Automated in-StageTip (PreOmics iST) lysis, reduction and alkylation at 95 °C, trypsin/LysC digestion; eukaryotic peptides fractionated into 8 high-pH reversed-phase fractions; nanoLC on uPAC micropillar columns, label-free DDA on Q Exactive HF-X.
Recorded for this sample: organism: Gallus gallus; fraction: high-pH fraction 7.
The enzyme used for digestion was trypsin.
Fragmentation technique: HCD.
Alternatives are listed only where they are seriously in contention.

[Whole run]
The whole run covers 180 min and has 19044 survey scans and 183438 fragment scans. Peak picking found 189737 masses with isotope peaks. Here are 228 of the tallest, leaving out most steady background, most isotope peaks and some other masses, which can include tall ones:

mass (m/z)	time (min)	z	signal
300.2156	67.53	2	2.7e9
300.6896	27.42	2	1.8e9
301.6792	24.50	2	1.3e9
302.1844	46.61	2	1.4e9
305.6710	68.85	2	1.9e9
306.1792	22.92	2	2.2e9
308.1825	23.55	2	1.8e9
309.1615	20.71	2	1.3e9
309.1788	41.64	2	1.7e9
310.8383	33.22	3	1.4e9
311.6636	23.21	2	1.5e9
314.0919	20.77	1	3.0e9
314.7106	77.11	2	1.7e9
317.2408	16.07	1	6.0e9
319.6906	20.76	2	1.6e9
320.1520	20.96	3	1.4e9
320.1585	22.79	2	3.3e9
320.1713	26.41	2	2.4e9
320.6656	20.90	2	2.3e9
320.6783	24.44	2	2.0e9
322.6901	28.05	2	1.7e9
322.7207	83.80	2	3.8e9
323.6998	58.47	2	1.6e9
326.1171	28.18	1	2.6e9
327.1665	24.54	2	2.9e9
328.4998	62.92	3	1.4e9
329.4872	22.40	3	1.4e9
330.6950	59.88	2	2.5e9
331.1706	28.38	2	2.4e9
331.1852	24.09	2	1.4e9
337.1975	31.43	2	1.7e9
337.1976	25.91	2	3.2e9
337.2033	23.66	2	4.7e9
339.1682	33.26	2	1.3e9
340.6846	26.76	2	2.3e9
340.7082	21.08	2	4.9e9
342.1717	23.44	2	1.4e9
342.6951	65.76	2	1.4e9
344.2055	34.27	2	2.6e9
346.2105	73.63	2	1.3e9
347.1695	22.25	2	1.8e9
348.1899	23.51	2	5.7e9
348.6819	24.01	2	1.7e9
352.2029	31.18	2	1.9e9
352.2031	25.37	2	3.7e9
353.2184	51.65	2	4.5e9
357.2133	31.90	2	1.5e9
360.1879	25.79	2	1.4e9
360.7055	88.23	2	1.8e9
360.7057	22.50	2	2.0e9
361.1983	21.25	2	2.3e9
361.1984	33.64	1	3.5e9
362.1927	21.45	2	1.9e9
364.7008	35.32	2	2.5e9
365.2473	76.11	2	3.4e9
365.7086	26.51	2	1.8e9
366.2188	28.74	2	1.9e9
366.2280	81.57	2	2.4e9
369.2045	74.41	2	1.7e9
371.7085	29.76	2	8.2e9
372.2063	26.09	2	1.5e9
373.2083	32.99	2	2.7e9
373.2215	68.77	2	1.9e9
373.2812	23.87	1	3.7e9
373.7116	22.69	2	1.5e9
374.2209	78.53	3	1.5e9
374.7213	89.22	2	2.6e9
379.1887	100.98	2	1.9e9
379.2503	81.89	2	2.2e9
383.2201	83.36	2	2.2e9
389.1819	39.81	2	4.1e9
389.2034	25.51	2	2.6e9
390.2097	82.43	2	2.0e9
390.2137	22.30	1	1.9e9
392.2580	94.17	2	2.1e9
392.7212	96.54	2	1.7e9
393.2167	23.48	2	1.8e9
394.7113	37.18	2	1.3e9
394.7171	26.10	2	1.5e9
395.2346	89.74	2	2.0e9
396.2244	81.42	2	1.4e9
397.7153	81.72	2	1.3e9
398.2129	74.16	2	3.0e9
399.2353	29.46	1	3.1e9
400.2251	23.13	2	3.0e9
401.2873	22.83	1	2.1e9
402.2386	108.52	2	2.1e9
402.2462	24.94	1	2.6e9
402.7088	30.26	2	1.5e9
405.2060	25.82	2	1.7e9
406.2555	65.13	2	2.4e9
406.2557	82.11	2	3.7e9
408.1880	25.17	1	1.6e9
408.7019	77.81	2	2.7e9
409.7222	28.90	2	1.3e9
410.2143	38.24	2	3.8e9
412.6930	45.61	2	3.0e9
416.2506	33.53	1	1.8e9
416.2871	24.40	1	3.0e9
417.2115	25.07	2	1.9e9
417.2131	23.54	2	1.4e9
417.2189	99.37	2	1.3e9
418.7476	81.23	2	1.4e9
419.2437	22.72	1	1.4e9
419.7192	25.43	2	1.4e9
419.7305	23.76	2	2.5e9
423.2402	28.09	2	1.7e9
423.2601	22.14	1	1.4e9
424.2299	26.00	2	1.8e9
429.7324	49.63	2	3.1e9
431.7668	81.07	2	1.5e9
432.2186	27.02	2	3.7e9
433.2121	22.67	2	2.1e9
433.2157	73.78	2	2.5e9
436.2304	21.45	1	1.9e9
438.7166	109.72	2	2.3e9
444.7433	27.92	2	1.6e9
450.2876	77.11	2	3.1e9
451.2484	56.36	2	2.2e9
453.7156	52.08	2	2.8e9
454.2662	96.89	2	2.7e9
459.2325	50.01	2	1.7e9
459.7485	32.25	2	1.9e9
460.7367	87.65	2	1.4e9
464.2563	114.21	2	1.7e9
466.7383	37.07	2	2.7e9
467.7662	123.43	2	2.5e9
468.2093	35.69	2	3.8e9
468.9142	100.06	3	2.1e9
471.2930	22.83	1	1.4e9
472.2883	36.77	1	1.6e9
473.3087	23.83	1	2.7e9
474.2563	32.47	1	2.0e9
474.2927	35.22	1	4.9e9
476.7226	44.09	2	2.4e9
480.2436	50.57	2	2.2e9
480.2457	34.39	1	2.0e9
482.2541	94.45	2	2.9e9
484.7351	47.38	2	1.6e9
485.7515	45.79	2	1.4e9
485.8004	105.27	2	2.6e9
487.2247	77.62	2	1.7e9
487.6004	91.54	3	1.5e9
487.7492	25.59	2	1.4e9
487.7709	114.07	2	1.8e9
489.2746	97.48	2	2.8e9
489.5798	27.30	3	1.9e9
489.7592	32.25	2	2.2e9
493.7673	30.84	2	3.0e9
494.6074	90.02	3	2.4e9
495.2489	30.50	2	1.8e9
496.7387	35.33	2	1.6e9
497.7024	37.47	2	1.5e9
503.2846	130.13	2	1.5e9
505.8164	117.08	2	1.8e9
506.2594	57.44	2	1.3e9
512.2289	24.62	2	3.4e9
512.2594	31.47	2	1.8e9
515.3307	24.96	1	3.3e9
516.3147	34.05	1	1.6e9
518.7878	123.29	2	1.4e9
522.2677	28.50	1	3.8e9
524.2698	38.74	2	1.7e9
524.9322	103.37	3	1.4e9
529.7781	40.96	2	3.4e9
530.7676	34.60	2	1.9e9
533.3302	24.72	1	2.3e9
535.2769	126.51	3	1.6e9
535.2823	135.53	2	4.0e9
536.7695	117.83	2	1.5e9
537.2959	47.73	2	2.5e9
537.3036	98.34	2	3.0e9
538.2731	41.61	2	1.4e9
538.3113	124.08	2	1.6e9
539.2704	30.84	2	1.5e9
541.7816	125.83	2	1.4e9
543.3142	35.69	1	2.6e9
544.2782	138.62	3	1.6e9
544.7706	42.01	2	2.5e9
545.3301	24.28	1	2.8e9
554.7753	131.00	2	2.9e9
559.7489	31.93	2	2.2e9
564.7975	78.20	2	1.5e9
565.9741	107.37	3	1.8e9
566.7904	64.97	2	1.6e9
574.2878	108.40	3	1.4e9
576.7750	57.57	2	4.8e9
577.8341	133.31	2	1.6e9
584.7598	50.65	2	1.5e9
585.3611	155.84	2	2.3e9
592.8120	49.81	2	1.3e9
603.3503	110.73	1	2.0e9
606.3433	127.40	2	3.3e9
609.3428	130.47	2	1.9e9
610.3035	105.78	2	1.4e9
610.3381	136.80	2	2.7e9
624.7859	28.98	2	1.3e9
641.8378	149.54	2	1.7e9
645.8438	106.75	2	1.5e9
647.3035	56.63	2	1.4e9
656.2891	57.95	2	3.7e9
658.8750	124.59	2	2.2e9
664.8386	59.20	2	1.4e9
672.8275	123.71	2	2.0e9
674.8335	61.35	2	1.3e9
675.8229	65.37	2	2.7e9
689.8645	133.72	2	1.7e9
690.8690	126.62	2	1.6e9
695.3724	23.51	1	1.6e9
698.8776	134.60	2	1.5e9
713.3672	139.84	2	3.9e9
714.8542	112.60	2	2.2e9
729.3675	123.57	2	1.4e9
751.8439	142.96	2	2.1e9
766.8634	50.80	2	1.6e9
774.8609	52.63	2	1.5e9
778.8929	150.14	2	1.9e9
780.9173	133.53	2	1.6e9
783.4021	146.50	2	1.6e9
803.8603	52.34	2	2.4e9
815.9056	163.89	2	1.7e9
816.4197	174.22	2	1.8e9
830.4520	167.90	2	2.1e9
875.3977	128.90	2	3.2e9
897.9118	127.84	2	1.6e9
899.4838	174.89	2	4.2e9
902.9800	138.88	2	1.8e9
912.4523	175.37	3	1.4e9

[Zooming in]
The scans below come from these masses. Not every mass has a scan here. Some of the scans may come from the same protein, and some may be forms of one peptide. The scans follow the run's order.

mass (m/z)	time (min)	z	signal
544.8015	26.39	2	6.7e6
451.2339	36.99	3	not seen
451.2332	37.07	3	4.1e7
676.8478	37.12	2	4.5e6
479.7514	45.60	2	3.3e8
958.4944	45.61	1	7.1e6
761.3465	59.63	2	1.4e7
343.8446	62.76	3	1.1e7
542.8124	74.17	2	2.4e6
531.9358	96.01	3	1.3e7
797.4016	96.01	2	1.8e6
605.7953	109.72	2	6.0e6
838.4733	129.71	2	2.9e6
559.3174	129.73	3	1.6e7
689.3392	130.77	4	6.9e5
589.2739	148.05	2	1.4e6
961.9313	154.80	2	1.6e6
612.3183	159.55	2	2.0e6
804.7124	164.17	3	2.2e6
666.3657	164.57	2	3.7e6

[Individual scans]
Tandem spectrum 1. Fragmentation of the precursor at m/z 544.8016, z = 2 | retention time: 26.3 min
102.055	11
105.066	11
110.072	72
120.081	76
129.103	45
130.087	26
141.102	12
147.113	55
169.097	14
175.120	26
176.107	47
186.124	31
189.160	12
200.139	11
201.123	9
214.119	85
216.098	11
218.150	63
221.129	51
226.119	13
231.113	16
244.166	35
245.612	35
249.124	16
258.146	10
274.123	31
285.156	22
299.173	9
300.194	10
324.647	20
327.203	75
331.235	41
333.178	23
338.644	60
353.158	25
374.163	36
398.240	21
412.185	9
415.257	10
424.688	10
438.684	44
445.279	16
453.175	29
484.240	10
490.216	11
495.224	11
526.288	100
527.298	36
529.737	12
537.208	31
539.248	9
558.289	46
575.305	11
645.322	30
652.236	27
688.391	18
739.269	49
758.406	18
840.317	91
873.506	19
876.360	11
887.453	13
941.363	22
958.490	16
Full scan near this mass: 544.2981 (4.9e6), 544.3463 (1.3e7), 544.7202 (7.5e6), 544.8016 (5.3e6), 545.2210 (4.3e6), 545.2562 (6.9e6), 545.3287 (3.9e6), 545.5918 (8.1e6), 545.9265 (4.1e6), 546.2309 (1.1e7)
Assignment: SQK(cam)LVEEAK (tentative, 40%)
From: GrpE protein homolog (GRPEL1, Q5ZHV6), if the peptide is right
Fragment ions: 102.055 immonium E, 129.103 y1-H2O, 130.087 y1-NH3, 147.113 y1, 200.139 y2-H2O, 201.123 y2-NH3, 216.098 b2, 218.150 y2, 575.305 y5, 688.391 y6, 873.506 y7

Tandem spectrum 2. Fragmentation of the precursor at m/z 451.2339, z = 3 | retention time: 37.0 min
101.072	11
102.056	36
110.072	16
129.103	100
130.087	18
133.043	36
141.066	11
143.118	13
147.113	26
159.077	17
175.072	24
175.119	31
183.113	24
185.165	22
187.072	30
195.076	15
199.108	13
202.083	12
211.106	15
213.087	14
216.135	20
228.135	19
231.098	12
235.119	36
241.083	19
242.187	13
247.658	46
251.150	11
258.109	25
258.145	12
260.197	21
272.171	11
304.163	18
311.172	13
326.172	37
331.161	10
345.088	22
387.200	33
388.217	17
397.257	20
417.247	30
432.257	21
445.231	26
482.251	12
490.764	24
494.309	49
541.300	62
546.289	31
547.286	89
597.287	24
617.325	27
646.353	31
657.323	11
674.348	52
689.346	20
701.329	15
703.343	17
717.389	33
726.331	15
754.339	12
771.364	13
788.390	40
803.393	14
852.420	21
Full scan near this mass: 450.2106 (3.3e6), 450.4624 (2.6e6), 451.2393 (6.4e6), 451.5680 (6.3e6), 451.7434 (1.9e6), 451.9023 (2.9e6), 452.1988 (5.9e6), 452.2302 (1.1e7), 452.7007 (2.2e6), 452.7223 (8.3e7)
Assignment: EEIKDENPHLK (confident, 99%)
From: GrpE protein homolog (GRPEL1, Q5ZHV6)
Fragment ions: 102.056 a1, 110.072 immonium H, 129.103 y1-H2O, 130.087 y1-NH3, 147.113 y1, 231.098 a2, 241.083 b2-H2O, 242.187 y2-H2O, 247.658 y4++, 260.197 y2, 397.257 y3, 445.231 parent-H2O+++, 490.764 y8++, 494.309 y4, 597.287 b5-H2O, 726.331 b6-H2O, 852.420 y7
Likely co-fragmented peptide: ADAVDSAVR/2 at m/z 452.23, with 175.119 y1, 187.072 b2, 258.109 b3, 432.257 y4, 547.286 y5, 646.353 y6, 717.389 y7

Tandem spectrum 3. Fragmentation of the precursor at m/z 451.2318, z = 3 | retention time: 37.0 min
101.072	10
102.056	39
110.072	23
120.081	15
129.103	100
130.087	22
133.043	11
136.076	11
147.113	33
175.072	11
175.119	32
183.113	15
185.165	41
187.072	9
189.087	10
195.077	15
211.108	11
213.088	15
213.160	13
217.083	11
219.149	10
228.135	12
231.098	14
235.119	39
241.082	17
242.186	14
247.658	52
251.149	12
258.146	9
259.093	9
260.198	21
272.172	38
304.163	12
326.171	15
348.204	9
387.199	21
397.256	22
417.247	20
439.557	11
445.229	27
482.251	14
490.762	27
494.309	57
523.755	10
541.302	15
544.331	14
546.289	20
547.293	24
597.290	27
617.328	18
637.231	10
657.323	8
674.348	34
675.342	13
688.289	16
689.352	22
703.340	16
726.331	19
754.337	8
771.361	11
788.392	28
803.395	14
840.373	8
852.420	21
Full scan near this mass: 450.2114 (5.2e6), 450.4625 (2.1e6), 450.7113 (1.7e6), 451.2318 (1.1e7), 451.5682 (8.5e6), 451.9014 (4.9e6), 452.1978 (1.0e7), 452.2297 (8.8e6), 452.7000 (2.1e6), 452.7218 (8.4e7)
Same precursor as scan 2 and at about the same time. Recurring here: that scan's y1, y2, y3, y4, y4++, y7 and y8++.
Assignment: EEIKDENPHLK (confident, 99%)
From: GrpE protein homolog (GRPEL1, Q5ZHV6)
Fragment ions: 102.056 a1, 110.072 immonium H, 129.103 y1-H2O, 130.087 y1-NH3, 147.113 y1, 231.098 a2, 241.082 b2-H2O, 242.186 y2-H2O, 247.658 y4++, 259.093 b2, 260.198 y2, 348.204 int. PHL, 397.256 y3, 445.229 parent-H2O+++, 482.251 y8-NH3++, 490.762 y8++, 494.309 y4, 597.290 b5-H2O, 726.331 b6-H2O, 840.373 b7-H2O, 852.420 y7

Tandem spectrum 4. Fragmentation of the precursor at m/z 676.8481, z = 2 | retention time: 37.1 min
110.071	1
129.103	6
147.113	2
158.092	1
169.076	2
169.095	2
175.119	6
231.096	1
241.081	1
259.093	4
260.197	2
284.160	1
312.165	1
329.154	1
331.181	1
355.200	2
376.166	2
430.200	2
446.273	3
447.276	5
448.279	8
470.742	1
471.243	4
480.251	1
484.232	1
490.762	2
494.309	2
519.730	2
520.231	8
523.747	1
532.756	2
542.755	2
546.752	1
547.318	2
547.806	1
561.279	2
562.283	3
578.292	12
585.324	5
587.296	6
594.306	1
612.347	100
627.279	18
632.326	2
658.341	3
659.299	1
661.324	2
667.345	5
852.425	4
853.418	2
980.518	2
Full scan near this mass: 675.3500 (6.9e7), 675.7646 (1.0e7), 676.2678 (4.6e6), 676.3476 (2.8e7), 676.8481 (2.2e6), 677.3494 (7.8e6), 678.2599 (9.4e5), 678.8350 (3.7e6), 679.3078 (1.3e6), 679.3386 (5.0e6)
Assignment: EEIKDENPHLK as its M+1 isotope (fairly confident, 90%)
From: GrpE protein homolog (GRPEL1, Q5ZHV6)
Fragment ions: 110.071 immonium H, 129.103 y1-H2O, 147.113 y1, 231.096 a2, 241.081 b2-H2O, 259.093 b2, 260.197 y2, 490.762 y8++, 494.309 y4, 546.752 b9++, 667.345 parent-H2O++, 852.425 y7, 980.518 y8

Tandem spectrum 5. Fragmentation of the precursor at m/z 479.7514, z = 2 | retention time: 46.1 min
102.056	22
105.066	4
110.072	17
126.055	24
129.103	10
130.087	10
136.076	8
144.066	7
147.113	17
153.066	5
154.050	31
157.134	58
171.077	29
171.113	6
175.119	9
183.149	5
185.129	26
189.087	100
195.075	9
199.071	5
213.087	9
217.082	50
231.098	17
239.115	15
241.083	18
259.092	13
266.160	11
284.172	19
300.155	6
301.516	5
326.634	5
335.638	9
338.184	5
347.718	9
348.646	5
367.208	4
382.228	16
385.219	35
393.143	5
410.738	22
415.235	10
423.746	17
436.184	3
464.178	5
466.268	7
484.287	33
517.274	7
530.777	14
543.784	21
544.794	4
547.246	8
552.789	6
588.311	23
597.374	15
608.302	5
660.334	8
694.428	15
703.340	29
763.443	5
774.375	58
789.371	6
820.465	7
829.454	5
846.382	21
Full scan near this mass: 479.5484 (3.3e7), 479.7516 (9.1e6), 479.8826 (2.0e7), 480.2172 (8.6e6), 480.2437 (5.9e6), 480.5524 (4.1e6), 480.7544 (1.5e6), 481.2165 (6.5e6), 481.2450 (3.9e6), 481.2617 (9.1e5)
Assignment: ALADAENVR (confident, 99%)
From: GrpE protein homolog (GRPEL1, Q5ZHV6)
Fragment ions: 102.056 immonium E, 157.134 a2, 175.119 y1, 185.129 b2, 300.155 int. LAD, 517.274 y4, 588.311 y5, 703.340 y6, 774.375 y7

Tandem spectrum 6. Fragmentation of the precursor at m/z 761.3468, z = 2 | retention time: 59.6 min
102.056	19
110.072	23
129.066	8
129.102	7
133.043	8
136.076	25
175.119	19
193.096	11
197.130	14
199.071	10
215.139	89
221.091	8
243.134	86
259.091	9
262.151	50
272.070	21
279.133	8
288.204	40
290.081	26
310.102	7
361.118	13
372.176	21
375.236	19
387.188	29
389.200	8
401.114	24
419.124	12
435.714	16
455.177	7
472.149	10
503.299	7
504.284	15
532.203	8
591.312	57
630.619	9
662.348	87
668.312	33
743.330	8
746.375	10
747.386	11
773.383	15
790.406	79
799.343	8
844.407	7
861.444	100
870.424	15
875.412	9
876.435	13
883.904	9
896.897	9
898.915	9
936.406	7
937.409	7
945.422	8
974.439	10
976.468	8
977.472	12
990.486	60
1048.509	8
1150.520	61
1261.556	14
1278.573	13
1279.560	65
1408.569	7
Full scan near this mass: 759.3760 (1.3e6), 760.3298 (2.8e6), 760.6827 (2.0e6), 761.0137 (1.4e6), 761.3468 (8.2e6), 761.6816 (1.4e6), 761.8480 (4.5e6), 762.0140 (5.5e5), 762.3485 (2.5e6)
Assignment: LEEC(cam)EAQASELSR (confident, 99%)
From: Diaphanous related formin 3 (DIAPH3, A0A8V0XCP9)
Fragment ions: 102.056 immonium E, 133.043 immonium C(cam), 175.119 y1, 215.139 a2, 243.134 b2, 259.091 int. EE, 262.151 y2, 272.070 int. EC(cam)-H2O, 290.081 int. EC(cam), 361.118 int. C(cam)EA, 372.176 b3, 375.236 y3, 401.114 int. EEC(cam)-H2O, 419.124 int. EEC(cam), 532.203 b4, 591.312 y5, 662.348 y6, 773.383 y7-NH3, 790.406 y7, 861.444 y8, 990.486 y9, 1150.520 y10, 1261.556 y11-H2O, 1279.560 y11

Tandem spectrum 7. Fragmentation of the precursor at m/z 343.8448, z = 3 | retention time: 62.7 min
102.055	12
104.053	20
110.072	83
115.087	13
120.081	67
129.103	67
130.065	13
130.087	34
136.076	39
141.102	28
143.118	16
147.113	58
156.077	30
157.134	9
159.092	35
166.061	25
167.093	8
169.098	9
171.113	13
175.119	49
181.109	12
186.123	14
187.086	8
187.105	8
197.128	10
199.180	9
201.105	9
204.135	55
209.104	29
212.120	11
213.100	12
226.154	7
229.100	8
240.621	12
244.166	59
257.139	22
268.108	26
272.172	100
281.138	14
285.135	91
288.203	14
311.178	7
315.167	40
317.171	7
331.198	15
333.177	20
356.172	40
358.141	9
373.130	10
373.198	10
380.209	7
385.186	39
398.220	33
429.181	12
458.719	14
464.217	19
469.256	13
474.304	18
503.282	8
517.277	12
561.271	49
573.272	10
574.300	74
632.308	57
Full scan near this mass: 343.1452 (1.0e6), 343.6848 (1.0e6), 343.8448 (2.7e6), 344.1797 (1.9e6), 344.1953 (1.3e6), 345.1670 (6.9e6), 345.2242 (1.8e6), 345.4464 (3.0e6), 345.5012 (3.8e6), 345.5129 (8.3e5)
Assignment: LFHAPMEGK (confident, 99%)
From: GrpE protein homolog (GRPEL1, Q5ZHV6)
Fragment ions: 102.055 immonium E, 104.053 immonium M, 110.072 immonium H, 120.081 immonium F, 129.103 y1-H2O, 130.087 y1-NH3, 147.113 y1, 167.093 y3++, 186.123 y2-H2O, 204.135 y2, 281.138 y5++, 315.167 y3-H2O, 333.177 y3, 356.172 int. FHA, 358.141 int. PME, 380.209 b3-H2O, 385.186 y7++, 398.220 b3, 429.181 int. APME, 458.719 y8++, 464.217 y4, 469.256 b4, 561.271 y5, 632.308 y6

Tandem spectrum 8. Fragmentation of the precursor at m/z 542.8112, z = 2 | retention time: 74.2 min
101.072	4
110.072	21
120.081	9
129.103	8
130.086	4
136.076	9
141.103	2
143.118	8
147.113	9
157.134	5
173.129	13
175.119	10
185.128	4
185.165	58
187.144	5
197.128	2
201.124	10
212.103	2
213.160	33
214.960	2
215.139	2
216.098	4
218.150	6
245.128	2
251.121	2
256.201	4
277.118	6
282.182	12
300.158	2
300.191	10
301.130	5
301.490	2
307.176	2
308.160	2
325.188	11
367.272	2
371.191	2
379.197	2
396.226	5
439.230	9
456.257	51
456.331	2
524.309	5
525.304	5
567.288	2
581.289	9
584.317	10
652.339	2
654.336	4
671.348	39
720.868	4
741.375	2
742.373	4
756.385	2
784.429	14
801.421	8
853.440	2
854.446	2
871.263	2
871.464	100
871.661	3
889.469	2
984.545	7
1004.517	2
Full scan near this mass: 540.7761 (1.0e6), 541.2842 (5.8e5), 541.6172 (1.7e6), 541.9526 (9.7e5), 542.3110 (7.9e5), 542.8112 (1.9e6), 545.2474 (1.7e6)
Assignment: VLSLSQPPSR as its M+1 isotope (confident, 99%)
From: FA complementation group E (FANCE, A0A8V1A4I7)
Fragment ions: 101.072 immonium Q, 173.129 int. LS-CO, 175.119 y1, 185.165 a2, 201.124 int. LS, 213.160 b2, 216.098 int. SQ, 282.182 b3-H2O, 300.191 b3, 439.230 y4-NH3, 456.257 y4, 567.288 y5-NH3, 584.317 y5, 671.348 y6, 784.429 y7, 871.464 y8, 984.545 y9

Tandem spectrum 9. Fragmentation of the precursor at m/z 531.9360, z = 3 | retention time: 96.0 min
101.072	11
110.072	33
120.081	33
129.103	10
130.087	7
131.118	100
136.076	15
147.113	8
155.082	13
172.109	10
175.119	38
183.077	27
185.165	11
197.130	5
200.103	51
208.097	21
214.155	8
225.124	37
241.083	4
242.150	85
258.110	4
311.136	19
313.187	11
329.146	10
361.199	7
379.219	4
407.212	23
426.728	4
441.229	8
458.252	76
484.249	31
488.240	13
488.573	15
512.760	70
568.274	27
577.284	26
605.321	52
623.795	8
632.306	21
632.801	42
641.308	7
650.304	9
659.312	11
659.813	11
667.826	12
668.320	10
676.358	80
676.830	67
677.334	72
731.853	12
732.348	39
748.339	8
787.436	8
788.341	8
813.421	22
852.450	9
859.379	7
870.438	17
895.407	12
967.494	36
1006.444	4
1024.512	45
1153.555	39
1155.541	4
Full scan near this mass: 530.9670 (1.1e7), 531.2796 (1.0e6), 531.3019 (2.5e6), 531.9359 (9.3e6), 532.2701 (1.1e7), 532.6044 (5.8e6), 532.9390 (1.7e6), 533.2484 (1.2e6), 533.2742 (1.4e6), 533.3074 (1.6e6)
Assignment: LQAQEGPGHAFPWR (confident, 99%)
From: FA complementation group E (FANCE, A0A8V1A4I7)
Fragment ions: 101.072 immonium Q, 110.072 immonium H, 120.081 immonium F, 155.082 int. GP, 172.109 int. QA-CO, 175.119 y1, 200.103 int. QA, 214.155 a2, 225.124 b2-NH3, 242.150 b2, 258.110 int. QE, 311.136 int. AQE-H2O, 313.187 b3, 329.146 int. AQE, 361.199 y2, 407.212 y6++, 441.229 y3-NH3, 458.252 y3, 484.249 y8++, 512.760 y9++, 568.274 y10-H2O++, 577.284 y10++, 605.321 y4, 632.306 y11-H2O++, 632.801 y11-NH3++, 641.308 y11++, 667.826 y12-H2O++, 668.320 y12-NH3++, 676.358 y5, 676.830 y12++, 677.334 y12++ isotope, 731.853 y13-H2O++, 732.348 y13-NH3++, 813.421 y6, 870.438 y7, 967.494 y8, 1024.512 y9, 1153.555 y10

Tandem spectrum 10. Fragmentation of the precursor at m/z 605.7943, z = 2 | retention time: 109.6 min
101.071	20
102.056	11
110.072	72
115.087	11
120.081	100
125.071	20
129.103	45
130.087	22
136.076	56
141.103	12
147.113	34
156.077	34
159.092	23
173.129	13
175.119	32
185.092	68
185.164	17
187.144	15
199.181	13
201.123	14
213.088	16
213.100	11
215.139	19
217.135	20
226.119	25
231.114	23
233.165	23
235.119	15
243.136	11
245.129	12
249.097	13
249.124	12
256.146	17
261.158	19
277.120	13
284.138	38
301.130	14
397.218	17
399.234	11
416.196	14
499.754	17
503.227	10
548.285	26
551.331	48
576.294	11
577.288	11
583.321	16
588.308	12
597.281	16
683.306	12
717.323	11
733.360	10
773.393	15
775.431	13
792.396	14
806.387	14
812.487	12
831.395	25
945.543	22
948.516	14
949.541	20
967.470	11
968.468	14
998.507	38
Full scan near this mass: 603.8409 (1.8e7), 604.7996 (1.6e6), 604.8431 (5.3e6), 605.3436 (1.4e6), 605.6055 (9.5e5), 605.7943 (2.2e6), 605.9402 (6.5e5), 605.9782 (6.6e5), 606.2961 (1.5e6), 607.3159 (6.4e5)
Assignment: unknown

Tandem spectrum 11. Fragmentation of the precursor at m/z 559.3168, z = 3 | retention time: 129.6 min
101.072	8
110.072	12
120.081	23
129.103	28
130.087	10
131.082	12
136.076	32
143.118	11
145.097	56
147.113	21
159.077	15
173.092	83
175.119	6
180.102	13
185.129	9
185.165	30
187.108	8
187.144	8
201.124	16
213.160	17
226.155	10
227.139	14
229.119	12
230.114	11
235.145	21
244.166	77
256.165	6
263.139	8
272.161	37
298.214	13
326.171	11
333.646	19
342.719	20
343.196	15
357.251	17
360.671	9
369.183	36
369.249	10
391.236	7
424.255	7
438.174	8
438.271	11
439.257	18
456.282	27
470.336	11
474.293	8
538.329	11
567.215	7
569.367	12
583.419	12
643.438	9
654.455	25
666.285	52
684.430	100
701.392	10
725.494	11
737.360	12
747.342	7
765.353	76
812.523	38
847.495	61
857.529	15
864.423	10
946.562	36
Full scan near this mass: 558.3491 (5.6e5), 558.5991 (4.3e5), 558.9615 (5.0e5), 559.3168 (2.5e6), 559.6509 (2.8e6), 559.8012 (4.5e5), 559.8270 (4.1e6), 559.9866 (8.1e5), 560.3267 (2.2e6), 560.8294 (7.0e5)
Assignment: VEGHQDVVSAALLIPK (confident, 99%)
From: WD repeat and FYVE domain-containing protein 1 (WDFY1, F1NVZ1)
Fragment ions: 101.072 immonium Q, 110.072 immonium H, 129.103 y1-H2O, 130.087 y1-NH3, 147.113 y1, 201.124 a2, 226.155 y2-H2O, 227.139 y2-NH3, 229.119 b2, 230.114 int. SAA, 244.166 y2, 256.165 int. AAL, 298.214 int. ALL, 333.646 b6++, 343.196 int. SAAL, 357.251 y3, 369.249 int. AALL, 438.174 int. GHQD, 470.336 y4, 583.419 y5, 654.455 y6, 666.285 b6, 725.494 y7, 737.360 a7, 747.342 b7-H2O, 765.353 b7, 812.523 y8, 864.423 b8

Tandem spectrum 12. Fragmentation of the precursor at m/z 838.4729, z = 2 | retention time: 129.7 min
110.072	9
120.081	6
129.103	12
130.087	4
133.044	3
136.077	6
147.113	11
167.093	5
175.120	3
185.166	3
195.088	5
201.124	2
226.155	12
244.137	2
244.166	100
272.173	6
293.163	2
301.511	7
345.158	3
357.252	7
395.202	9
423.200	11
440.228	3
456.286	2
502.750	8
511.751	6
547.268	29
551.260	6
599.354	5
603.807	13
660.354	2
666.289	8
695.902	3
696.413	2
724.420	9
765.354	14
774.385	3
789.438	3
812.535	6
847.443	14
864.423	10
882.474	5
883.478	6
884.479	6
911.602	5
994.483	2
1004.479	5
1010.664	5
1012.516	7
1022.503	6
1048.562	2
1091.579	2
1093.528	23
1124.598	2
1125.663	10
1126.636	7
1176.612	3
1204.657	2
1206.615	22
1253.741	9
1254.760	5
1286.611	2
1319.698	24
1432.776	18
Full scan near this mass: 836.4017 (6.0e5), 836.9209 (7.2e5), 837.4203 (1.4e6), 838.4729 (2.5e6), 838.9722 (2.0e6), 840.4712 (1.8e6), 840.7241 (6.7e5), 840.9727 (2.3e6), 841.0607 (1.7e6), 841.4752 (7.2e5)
The same neutral mass as scan 11, at another charge and at about the same time. Shared peaks include scan 11's b6, b7, b8, y1, y2, y3 and y8.
Assignment: VEGHQDVVSAALLIPK (confident, 99%)
From: WD repeat and FYVE domain-containing protein 1 (WDFY1, F1NVZ1)
Fragment ions: 110.072 immonium H, 129.103 y1-H2O, 130.087 y1-NH3, 147.113 y1, 167.093 int. GH-CO, 195.088 int. GH, 201.124 a2, 226.155 y2-H2O, 244.166 y2, 357.252 y3, 395.202 a4, 423.200 b4, 502.750 b10-H2O++, 511.751 b10++, 547.268 b11++, 551.260 b5, 603.807 b12++, 660.354 b13++, 666.289 b6, 695.902 y13++, 724.420 y14++, 765.354 b7, 812.535 y8, 864.423 b8, 911.602 y9, 1004.479 b10-H2O, 1010.664 y10, 1022.503 b10, 1093.528 b11, 1206.615 b12, 1253.741 y12, 1319.698 b13, 1432.776 b14

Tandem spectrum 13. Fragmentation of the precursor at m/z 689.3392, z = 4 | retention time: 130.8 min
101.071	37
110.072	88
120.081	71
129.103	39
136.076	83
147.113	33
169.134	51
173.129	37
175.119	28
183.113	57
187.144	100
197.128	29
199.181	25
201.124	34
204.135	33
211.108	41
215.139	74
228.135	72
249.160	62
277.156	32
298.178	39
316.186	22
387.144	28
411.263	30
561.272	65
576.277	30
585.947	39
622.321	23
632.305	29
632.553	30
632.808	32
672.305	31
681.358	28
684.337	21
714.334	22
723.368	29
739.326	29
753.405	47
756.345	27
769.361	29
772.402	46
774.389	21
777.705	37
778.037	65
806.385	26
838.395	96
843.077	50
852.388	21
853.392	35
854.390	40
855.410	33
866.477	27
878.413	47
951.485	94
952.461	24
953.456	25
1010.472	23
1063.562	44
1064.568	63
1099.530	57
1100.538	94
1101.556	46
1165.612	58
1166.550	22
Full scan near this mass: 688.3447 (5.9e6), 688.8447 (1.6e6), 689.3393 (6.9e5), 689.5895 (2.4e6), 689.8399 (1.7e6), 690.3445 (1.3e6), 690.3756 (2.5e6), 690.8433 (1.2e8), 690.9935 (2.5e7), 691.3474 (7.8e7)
Assignment: LNPVGAK(cam)FDPYEHEALFHAPMEGK (doubtful, 35%)
From: GrpE protein homolog (GRPEL1, Q5ZHV6), if the peptide is right
Fragment ions: 110.072 immonium H, 120.081 immonium F, 129.103 y1-H2O, 136.076 immonium Y, 147.113 y1, 204.135 y2, 211.108 b2-NH3, 228.135 b2, 561.272 y5, 585.947 y15+++, 632.305 y6, 769.361 y7, 777.705 y20+++, 778.037 y20+++ isotope, 843.077 y22+++, 866.477 b8-H2O, 878.413 y15++, 1100.538 y10

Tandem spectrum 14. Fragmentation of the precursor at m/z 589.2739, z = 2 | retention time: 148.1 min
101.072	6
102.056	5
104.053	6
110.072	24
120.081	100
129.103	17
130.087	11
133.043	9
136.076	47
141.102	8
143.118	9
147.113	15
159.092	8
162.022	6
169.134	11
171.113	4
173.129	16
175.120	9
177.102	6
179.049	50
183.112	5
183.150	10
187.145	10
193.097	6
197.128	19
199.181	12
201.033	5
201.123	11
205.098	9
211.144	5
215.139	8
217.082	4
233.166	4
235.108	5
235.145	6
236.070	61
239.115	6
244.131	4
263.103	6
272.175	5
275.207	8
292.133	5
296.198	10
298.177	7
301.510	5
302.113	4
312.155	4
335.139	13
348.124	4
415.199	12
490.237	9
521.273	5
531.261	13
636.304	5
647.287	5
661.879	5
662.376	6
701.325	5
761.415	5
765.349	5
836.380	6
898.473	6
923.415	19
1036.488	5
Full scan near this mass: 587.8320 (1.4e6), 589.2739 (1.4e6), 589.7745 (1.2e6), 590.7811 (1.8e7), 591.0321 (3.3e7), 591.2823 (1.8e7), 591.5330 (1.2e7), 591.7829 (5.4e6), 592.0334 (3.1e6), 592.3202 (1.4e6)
Assignment: IWDMTPVVGC(cam) (confident, 99%)
From: WD repeat and FYVE domain-containing protein 1 (WDFY1, F1NVZ1)
Fragment ions: 104.053 immonium M, 133.043 immonium C(cam), 159.092 immonium W, 179.049 y1, 236.070 y2, 272.175 a2, 296.198 int. PVV, 298.177 int. TPV, 335.139 y3, 348.124 int. DMT, 415.199 b3, 531.261 y5, 647.287 b5

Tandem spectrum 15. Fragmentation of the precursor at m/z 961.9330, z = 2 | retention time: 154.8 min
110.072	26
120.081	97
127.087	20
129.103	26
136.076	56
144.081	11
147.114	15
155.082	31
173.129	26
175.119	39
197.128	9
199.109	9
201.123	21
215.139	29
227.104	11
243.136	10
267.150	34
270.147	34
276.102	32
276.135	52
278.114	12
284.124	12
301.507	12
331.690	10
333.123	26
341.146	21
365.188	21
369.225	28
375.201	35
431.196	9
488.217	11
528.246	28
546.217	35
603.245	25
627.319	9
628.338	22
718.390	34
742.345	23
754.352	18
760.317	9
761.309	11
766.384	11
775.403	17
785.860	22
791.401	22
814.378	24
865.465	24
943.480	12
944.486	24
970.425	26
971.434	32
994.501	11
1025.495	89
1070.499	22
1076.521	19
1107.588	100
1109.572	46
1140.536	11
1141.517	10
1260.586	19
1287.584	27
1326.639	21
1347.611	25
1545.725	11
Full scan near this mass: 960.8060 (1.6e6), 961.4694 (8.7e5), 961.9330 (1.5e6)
Assignment: unassigned
Several fragments fit a peptide of similar m/z: FFGPGEFDPSVDVYAM(ox)K/2 at m/z 961.44, with 147.114 y1, 365.188 y3, 528.246 y4, 627.319 y5, 742.345 y6, 1025.495 y9

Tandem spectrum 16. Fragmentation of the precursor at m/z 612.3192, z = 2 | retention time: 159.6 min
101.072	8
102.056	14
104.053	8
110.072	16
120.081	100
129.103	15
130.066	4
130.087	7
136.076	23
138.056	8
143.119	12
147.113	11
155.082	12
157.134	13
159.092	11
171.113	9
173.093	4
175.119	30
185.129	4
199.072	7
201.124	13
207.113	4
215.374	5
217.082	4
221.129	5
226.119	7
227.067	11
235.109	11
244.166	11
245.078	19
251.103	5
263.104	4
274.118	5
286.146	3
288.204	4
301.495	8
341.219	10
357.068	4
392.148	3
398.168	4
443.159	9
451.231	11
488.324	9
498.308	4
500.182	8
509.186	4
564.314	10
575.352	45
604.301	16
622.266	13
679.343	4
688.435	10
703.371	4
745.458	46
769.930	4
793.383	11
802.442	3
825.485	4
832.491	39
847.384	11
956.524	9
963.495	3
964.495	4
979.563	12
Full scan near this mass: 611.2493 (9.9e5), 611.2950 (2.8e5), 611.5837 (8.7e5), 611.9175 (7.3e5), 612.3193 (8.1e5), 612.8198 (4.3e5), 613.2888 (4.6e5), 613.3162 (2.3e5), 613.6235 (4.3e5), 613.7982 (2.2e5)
Assignment: EDFSGLSSLLR (confident, 99%)
From: Zinc finger FYVE domain-containing protein 26 (ZFYVE26, A0A8V0ZIJ0)
Fragment ions: 102.056 a1, 120.081 immonium F, 143.119 int. GL-CO, 171.113 int. GL, 175.119 y1, 201.124 int. LS, 207.113 int. FS-CO, 217.082 a2, 227.067 b2-H2O, 235.109 int. FS, 245.078 b2, 263.104 int. DF, 288.204 y2, 392.148 b3, 488.324 y4, 575.352 y5, 688.435 y6, 745.458 y7, 832.491 y8, 979.563 y9

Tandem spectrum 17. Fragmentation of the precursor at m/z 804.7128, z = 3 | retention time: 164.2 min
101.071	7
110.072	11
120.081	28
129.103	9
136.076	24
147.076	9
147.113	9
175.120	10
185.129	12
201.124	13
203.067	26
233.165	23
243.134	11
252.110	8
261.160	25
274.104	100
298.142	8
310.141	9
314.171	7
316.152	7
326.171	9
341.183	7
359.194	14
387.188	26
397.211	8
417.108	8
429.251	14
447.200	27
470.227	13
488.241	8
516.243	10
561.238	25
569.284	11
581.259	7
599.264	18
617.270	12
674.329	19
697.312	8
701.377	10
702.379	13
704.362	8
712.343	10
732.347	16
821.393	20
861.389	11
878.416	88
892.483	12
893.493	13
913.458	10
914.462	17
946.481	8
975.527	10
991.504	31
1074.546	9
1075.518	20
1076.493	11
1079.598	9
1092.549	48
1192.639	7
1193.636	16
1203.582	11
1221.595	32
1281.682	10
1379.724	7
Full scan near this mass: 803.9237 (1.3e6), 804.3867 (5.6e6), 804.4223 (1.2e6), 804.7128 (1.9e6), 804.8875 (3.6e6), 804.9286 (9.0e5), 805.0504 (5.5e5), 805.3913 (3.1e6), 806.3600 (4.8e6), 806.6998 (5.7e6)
Assignment: SDAINDPHKSSGEVNAENDVVSK (fairly confident, 85%)
Fragment ions: 110.072 immonium H, 129.103 y1-H2O, 147.113 y1, 203.067 b2, 274.104 b3, 314.171 int. DVV, 359.194 a4, 387.188 b4, 488.241 y9++, 674.329 y13++, 1074.546 y10, 1203.582 y11

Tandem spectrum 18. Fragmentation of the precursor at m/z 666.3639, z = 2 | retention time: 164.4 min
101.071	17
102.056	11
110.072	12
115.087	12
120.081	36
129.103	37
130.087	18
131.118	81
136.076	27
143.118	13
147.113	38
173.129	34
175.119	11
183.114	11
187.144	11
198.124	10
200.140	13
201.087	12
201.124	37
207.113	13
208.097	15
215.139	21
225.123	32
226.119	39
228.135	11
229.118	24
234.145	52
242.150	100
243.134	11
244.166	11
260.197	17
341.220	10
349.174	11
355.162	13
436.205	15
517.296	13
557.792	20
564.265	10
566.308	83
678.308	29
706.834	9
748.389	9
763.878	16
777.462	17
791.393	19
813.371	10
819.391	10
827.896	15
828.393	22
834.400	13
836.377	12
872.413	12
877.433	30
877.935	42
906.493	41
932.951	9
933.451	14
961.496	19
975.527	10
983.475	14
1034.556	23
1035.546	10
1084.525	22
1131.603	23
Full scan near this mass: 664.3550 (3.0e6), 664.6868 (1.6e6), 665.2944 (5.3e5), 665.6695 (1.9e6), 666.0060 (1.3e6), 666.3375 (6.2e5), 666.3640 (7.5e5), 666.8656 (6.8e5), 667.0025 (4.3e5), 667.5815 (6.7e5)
Assignment: ISPQEFIQELK (confident, 99%)
From: Diaphanous related formin 3 (DIAPH3, A0A8V0XCP9)
Fragment ions: 101.071 immonium Q, 102.056 immonium E, 120.081 immonium F, 129.103 y1-H2O, 130.087 y1-NH3, 147.113 y1, 173.129 a2, 183.114 b2-H2O, 201.124 b2, 260.197 y2, 355.162 int. PQE, 517.296 y4, 557.792 y9-NH3++, 566.308 y9++, 906.493 y7, 1034.556 y8, 1131.603 y9

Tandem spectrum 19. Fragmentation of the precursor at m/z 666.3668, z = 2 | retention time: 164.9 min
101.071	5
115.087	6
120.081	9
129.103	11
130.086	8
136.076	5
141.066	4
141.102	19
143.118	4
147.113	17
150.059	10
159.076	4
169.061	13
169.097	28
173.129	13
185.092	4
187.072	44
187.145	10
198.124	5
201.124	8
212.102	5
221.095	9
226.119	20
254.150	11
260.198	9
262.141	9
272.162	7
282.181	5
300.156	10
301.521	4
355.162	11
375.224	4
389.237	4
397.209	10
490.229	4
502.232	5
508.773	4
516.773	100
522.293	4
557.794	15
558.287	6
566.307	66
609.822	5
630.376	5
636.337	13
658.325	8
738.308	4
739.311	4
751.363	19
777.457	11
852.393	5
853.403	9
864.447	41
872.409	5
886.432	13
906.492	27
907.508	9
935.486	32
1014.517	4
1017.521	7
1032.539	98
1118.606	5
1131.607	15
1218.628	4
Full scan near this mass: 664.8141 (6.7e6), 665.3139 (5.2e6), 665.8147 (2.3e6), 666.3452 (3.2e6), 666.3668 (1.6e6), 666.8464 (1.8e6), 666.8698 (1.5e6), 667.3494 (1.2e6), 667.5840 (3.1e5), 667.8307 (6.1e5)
The same precursor as scan 18. Recurring here: that scan's b2, y1, y2, y7, y9 and y9++.
Assignment: ISPQEFIQELK (confident, 99%)
From: Diaphanous related formin 3 (DIAPH3, A0A8V0XCP9)
Fragment ions: 101.071 immonium Q, 120.081 immonium F, 129.103 y1-H2O, 130.086 y1-NH3, 147.113 y1, 173.129 a2, 201.124 b2, 260.198 y2, 355.162 int. PQE, 389.237 y3, 502.232 int. PQEF, 508.773 y8-H2O++, 557.794 y9-NH3++, 566.307 y9++, 609.822 y10++, 777.457 y6, 906.492 y7, 1017.521 y8-NH3, 1131.607 y9, 1218.628 y10
Likely co-fragmented peptide: EGIPALDNFLDK/2 at m/z 666.34, with 187.072 b2, 262.141 y2, 300.156 b3, 375.224 y3, 397.209 b4, 522.293 y4, 636.337 y5, 751.363 y6, 864.447 y7, 935.486 y8, 1032.539 y9

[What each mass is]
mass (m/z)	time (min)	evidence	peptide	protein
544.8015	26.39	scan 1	SQK(cam)LVEEAK (only a guess)	GRPEL1, if the peptide is right
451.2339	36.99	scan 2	EEIKDENPHLK	GRPEL1
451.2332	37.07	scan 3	EEIKDENPHLK	GRPEL1
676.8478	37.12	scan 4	EEIKDENPHLK as its M+1 isotope	GRPEL1
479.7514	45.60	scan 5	ALADAENVR	GRPEL1
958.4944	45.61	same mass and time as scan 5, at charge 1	ALADAENVR	GRPEL1
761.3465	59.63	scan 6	LEEC(cam)EAQASELSR	DIAPH3
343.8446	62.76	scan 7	LFHAPMEGK	GRPEL1
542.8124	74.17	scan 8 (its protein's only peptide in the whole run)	VLSLSQPPSR as its M+1 isotope	FANCE (rests on one peptide)
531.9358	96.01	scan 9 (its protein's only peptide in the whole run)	LQAQEGPGHAFPWR	FANCE (rests on one peptide)
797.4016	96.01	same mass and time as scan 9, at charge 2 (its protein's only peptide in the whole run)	LQAQEGPGHAFPWR	FANCE (rests on one peptide)
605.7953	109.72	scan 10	unlabelled	-
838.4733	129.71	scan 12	VEGHQDVVSAALLIPK	WDFY1
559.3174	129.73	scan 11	VEGHQDVVSAALLIPK	WDFY1
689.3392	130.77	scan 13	LNPVGAK(cam)FDPYEHEALFHAPMEGK (only a guess)	GRPEL1, if the peptide is right
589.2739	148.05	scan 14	IWDMTPVVGC(cam)	WDFY1
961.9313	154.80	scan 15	unlabelled	-
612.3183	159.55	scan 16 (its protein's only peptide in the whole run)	EDFSGLSSLLR	ZFYVE26 (rests on one peptide)
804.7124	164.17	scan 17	SDAINDPHKSSGEVNAENDVVSK	-
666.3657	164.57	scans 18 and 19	ISPQEFIQELK	DIAPH3

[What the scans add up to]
- Scans 2, 3, 4, 5 and 7: 3 peptides of GrpE protein homolog (GRPEL1, Q5ZHV6). These scans cover residues 86-94, 133-143 and 183-191 of its 222 residues. Scans 1 and 13 may belong here too.
- Scans 6, 18 and 19: 2 peptides of Diaphanous related formin 3 (DIAPH3, A0A8V0XCP9). These scans cover residues 157-167 and 485-497 of its 1183 residues.
- Scans 8 and 9: 2 peptides of FA complementation group E (FANCE, A0A8V1A4I7). These scans cover residues 61-74 and 384-393 of its 544 residues.
- Scans 11, 12 and 14: 2 peptides of WD repeat and FYVE domain-containing protein 1 (WDFY1, F1NVZ1). These scans cover residues 20-35 and 392-401 of its 410 residues.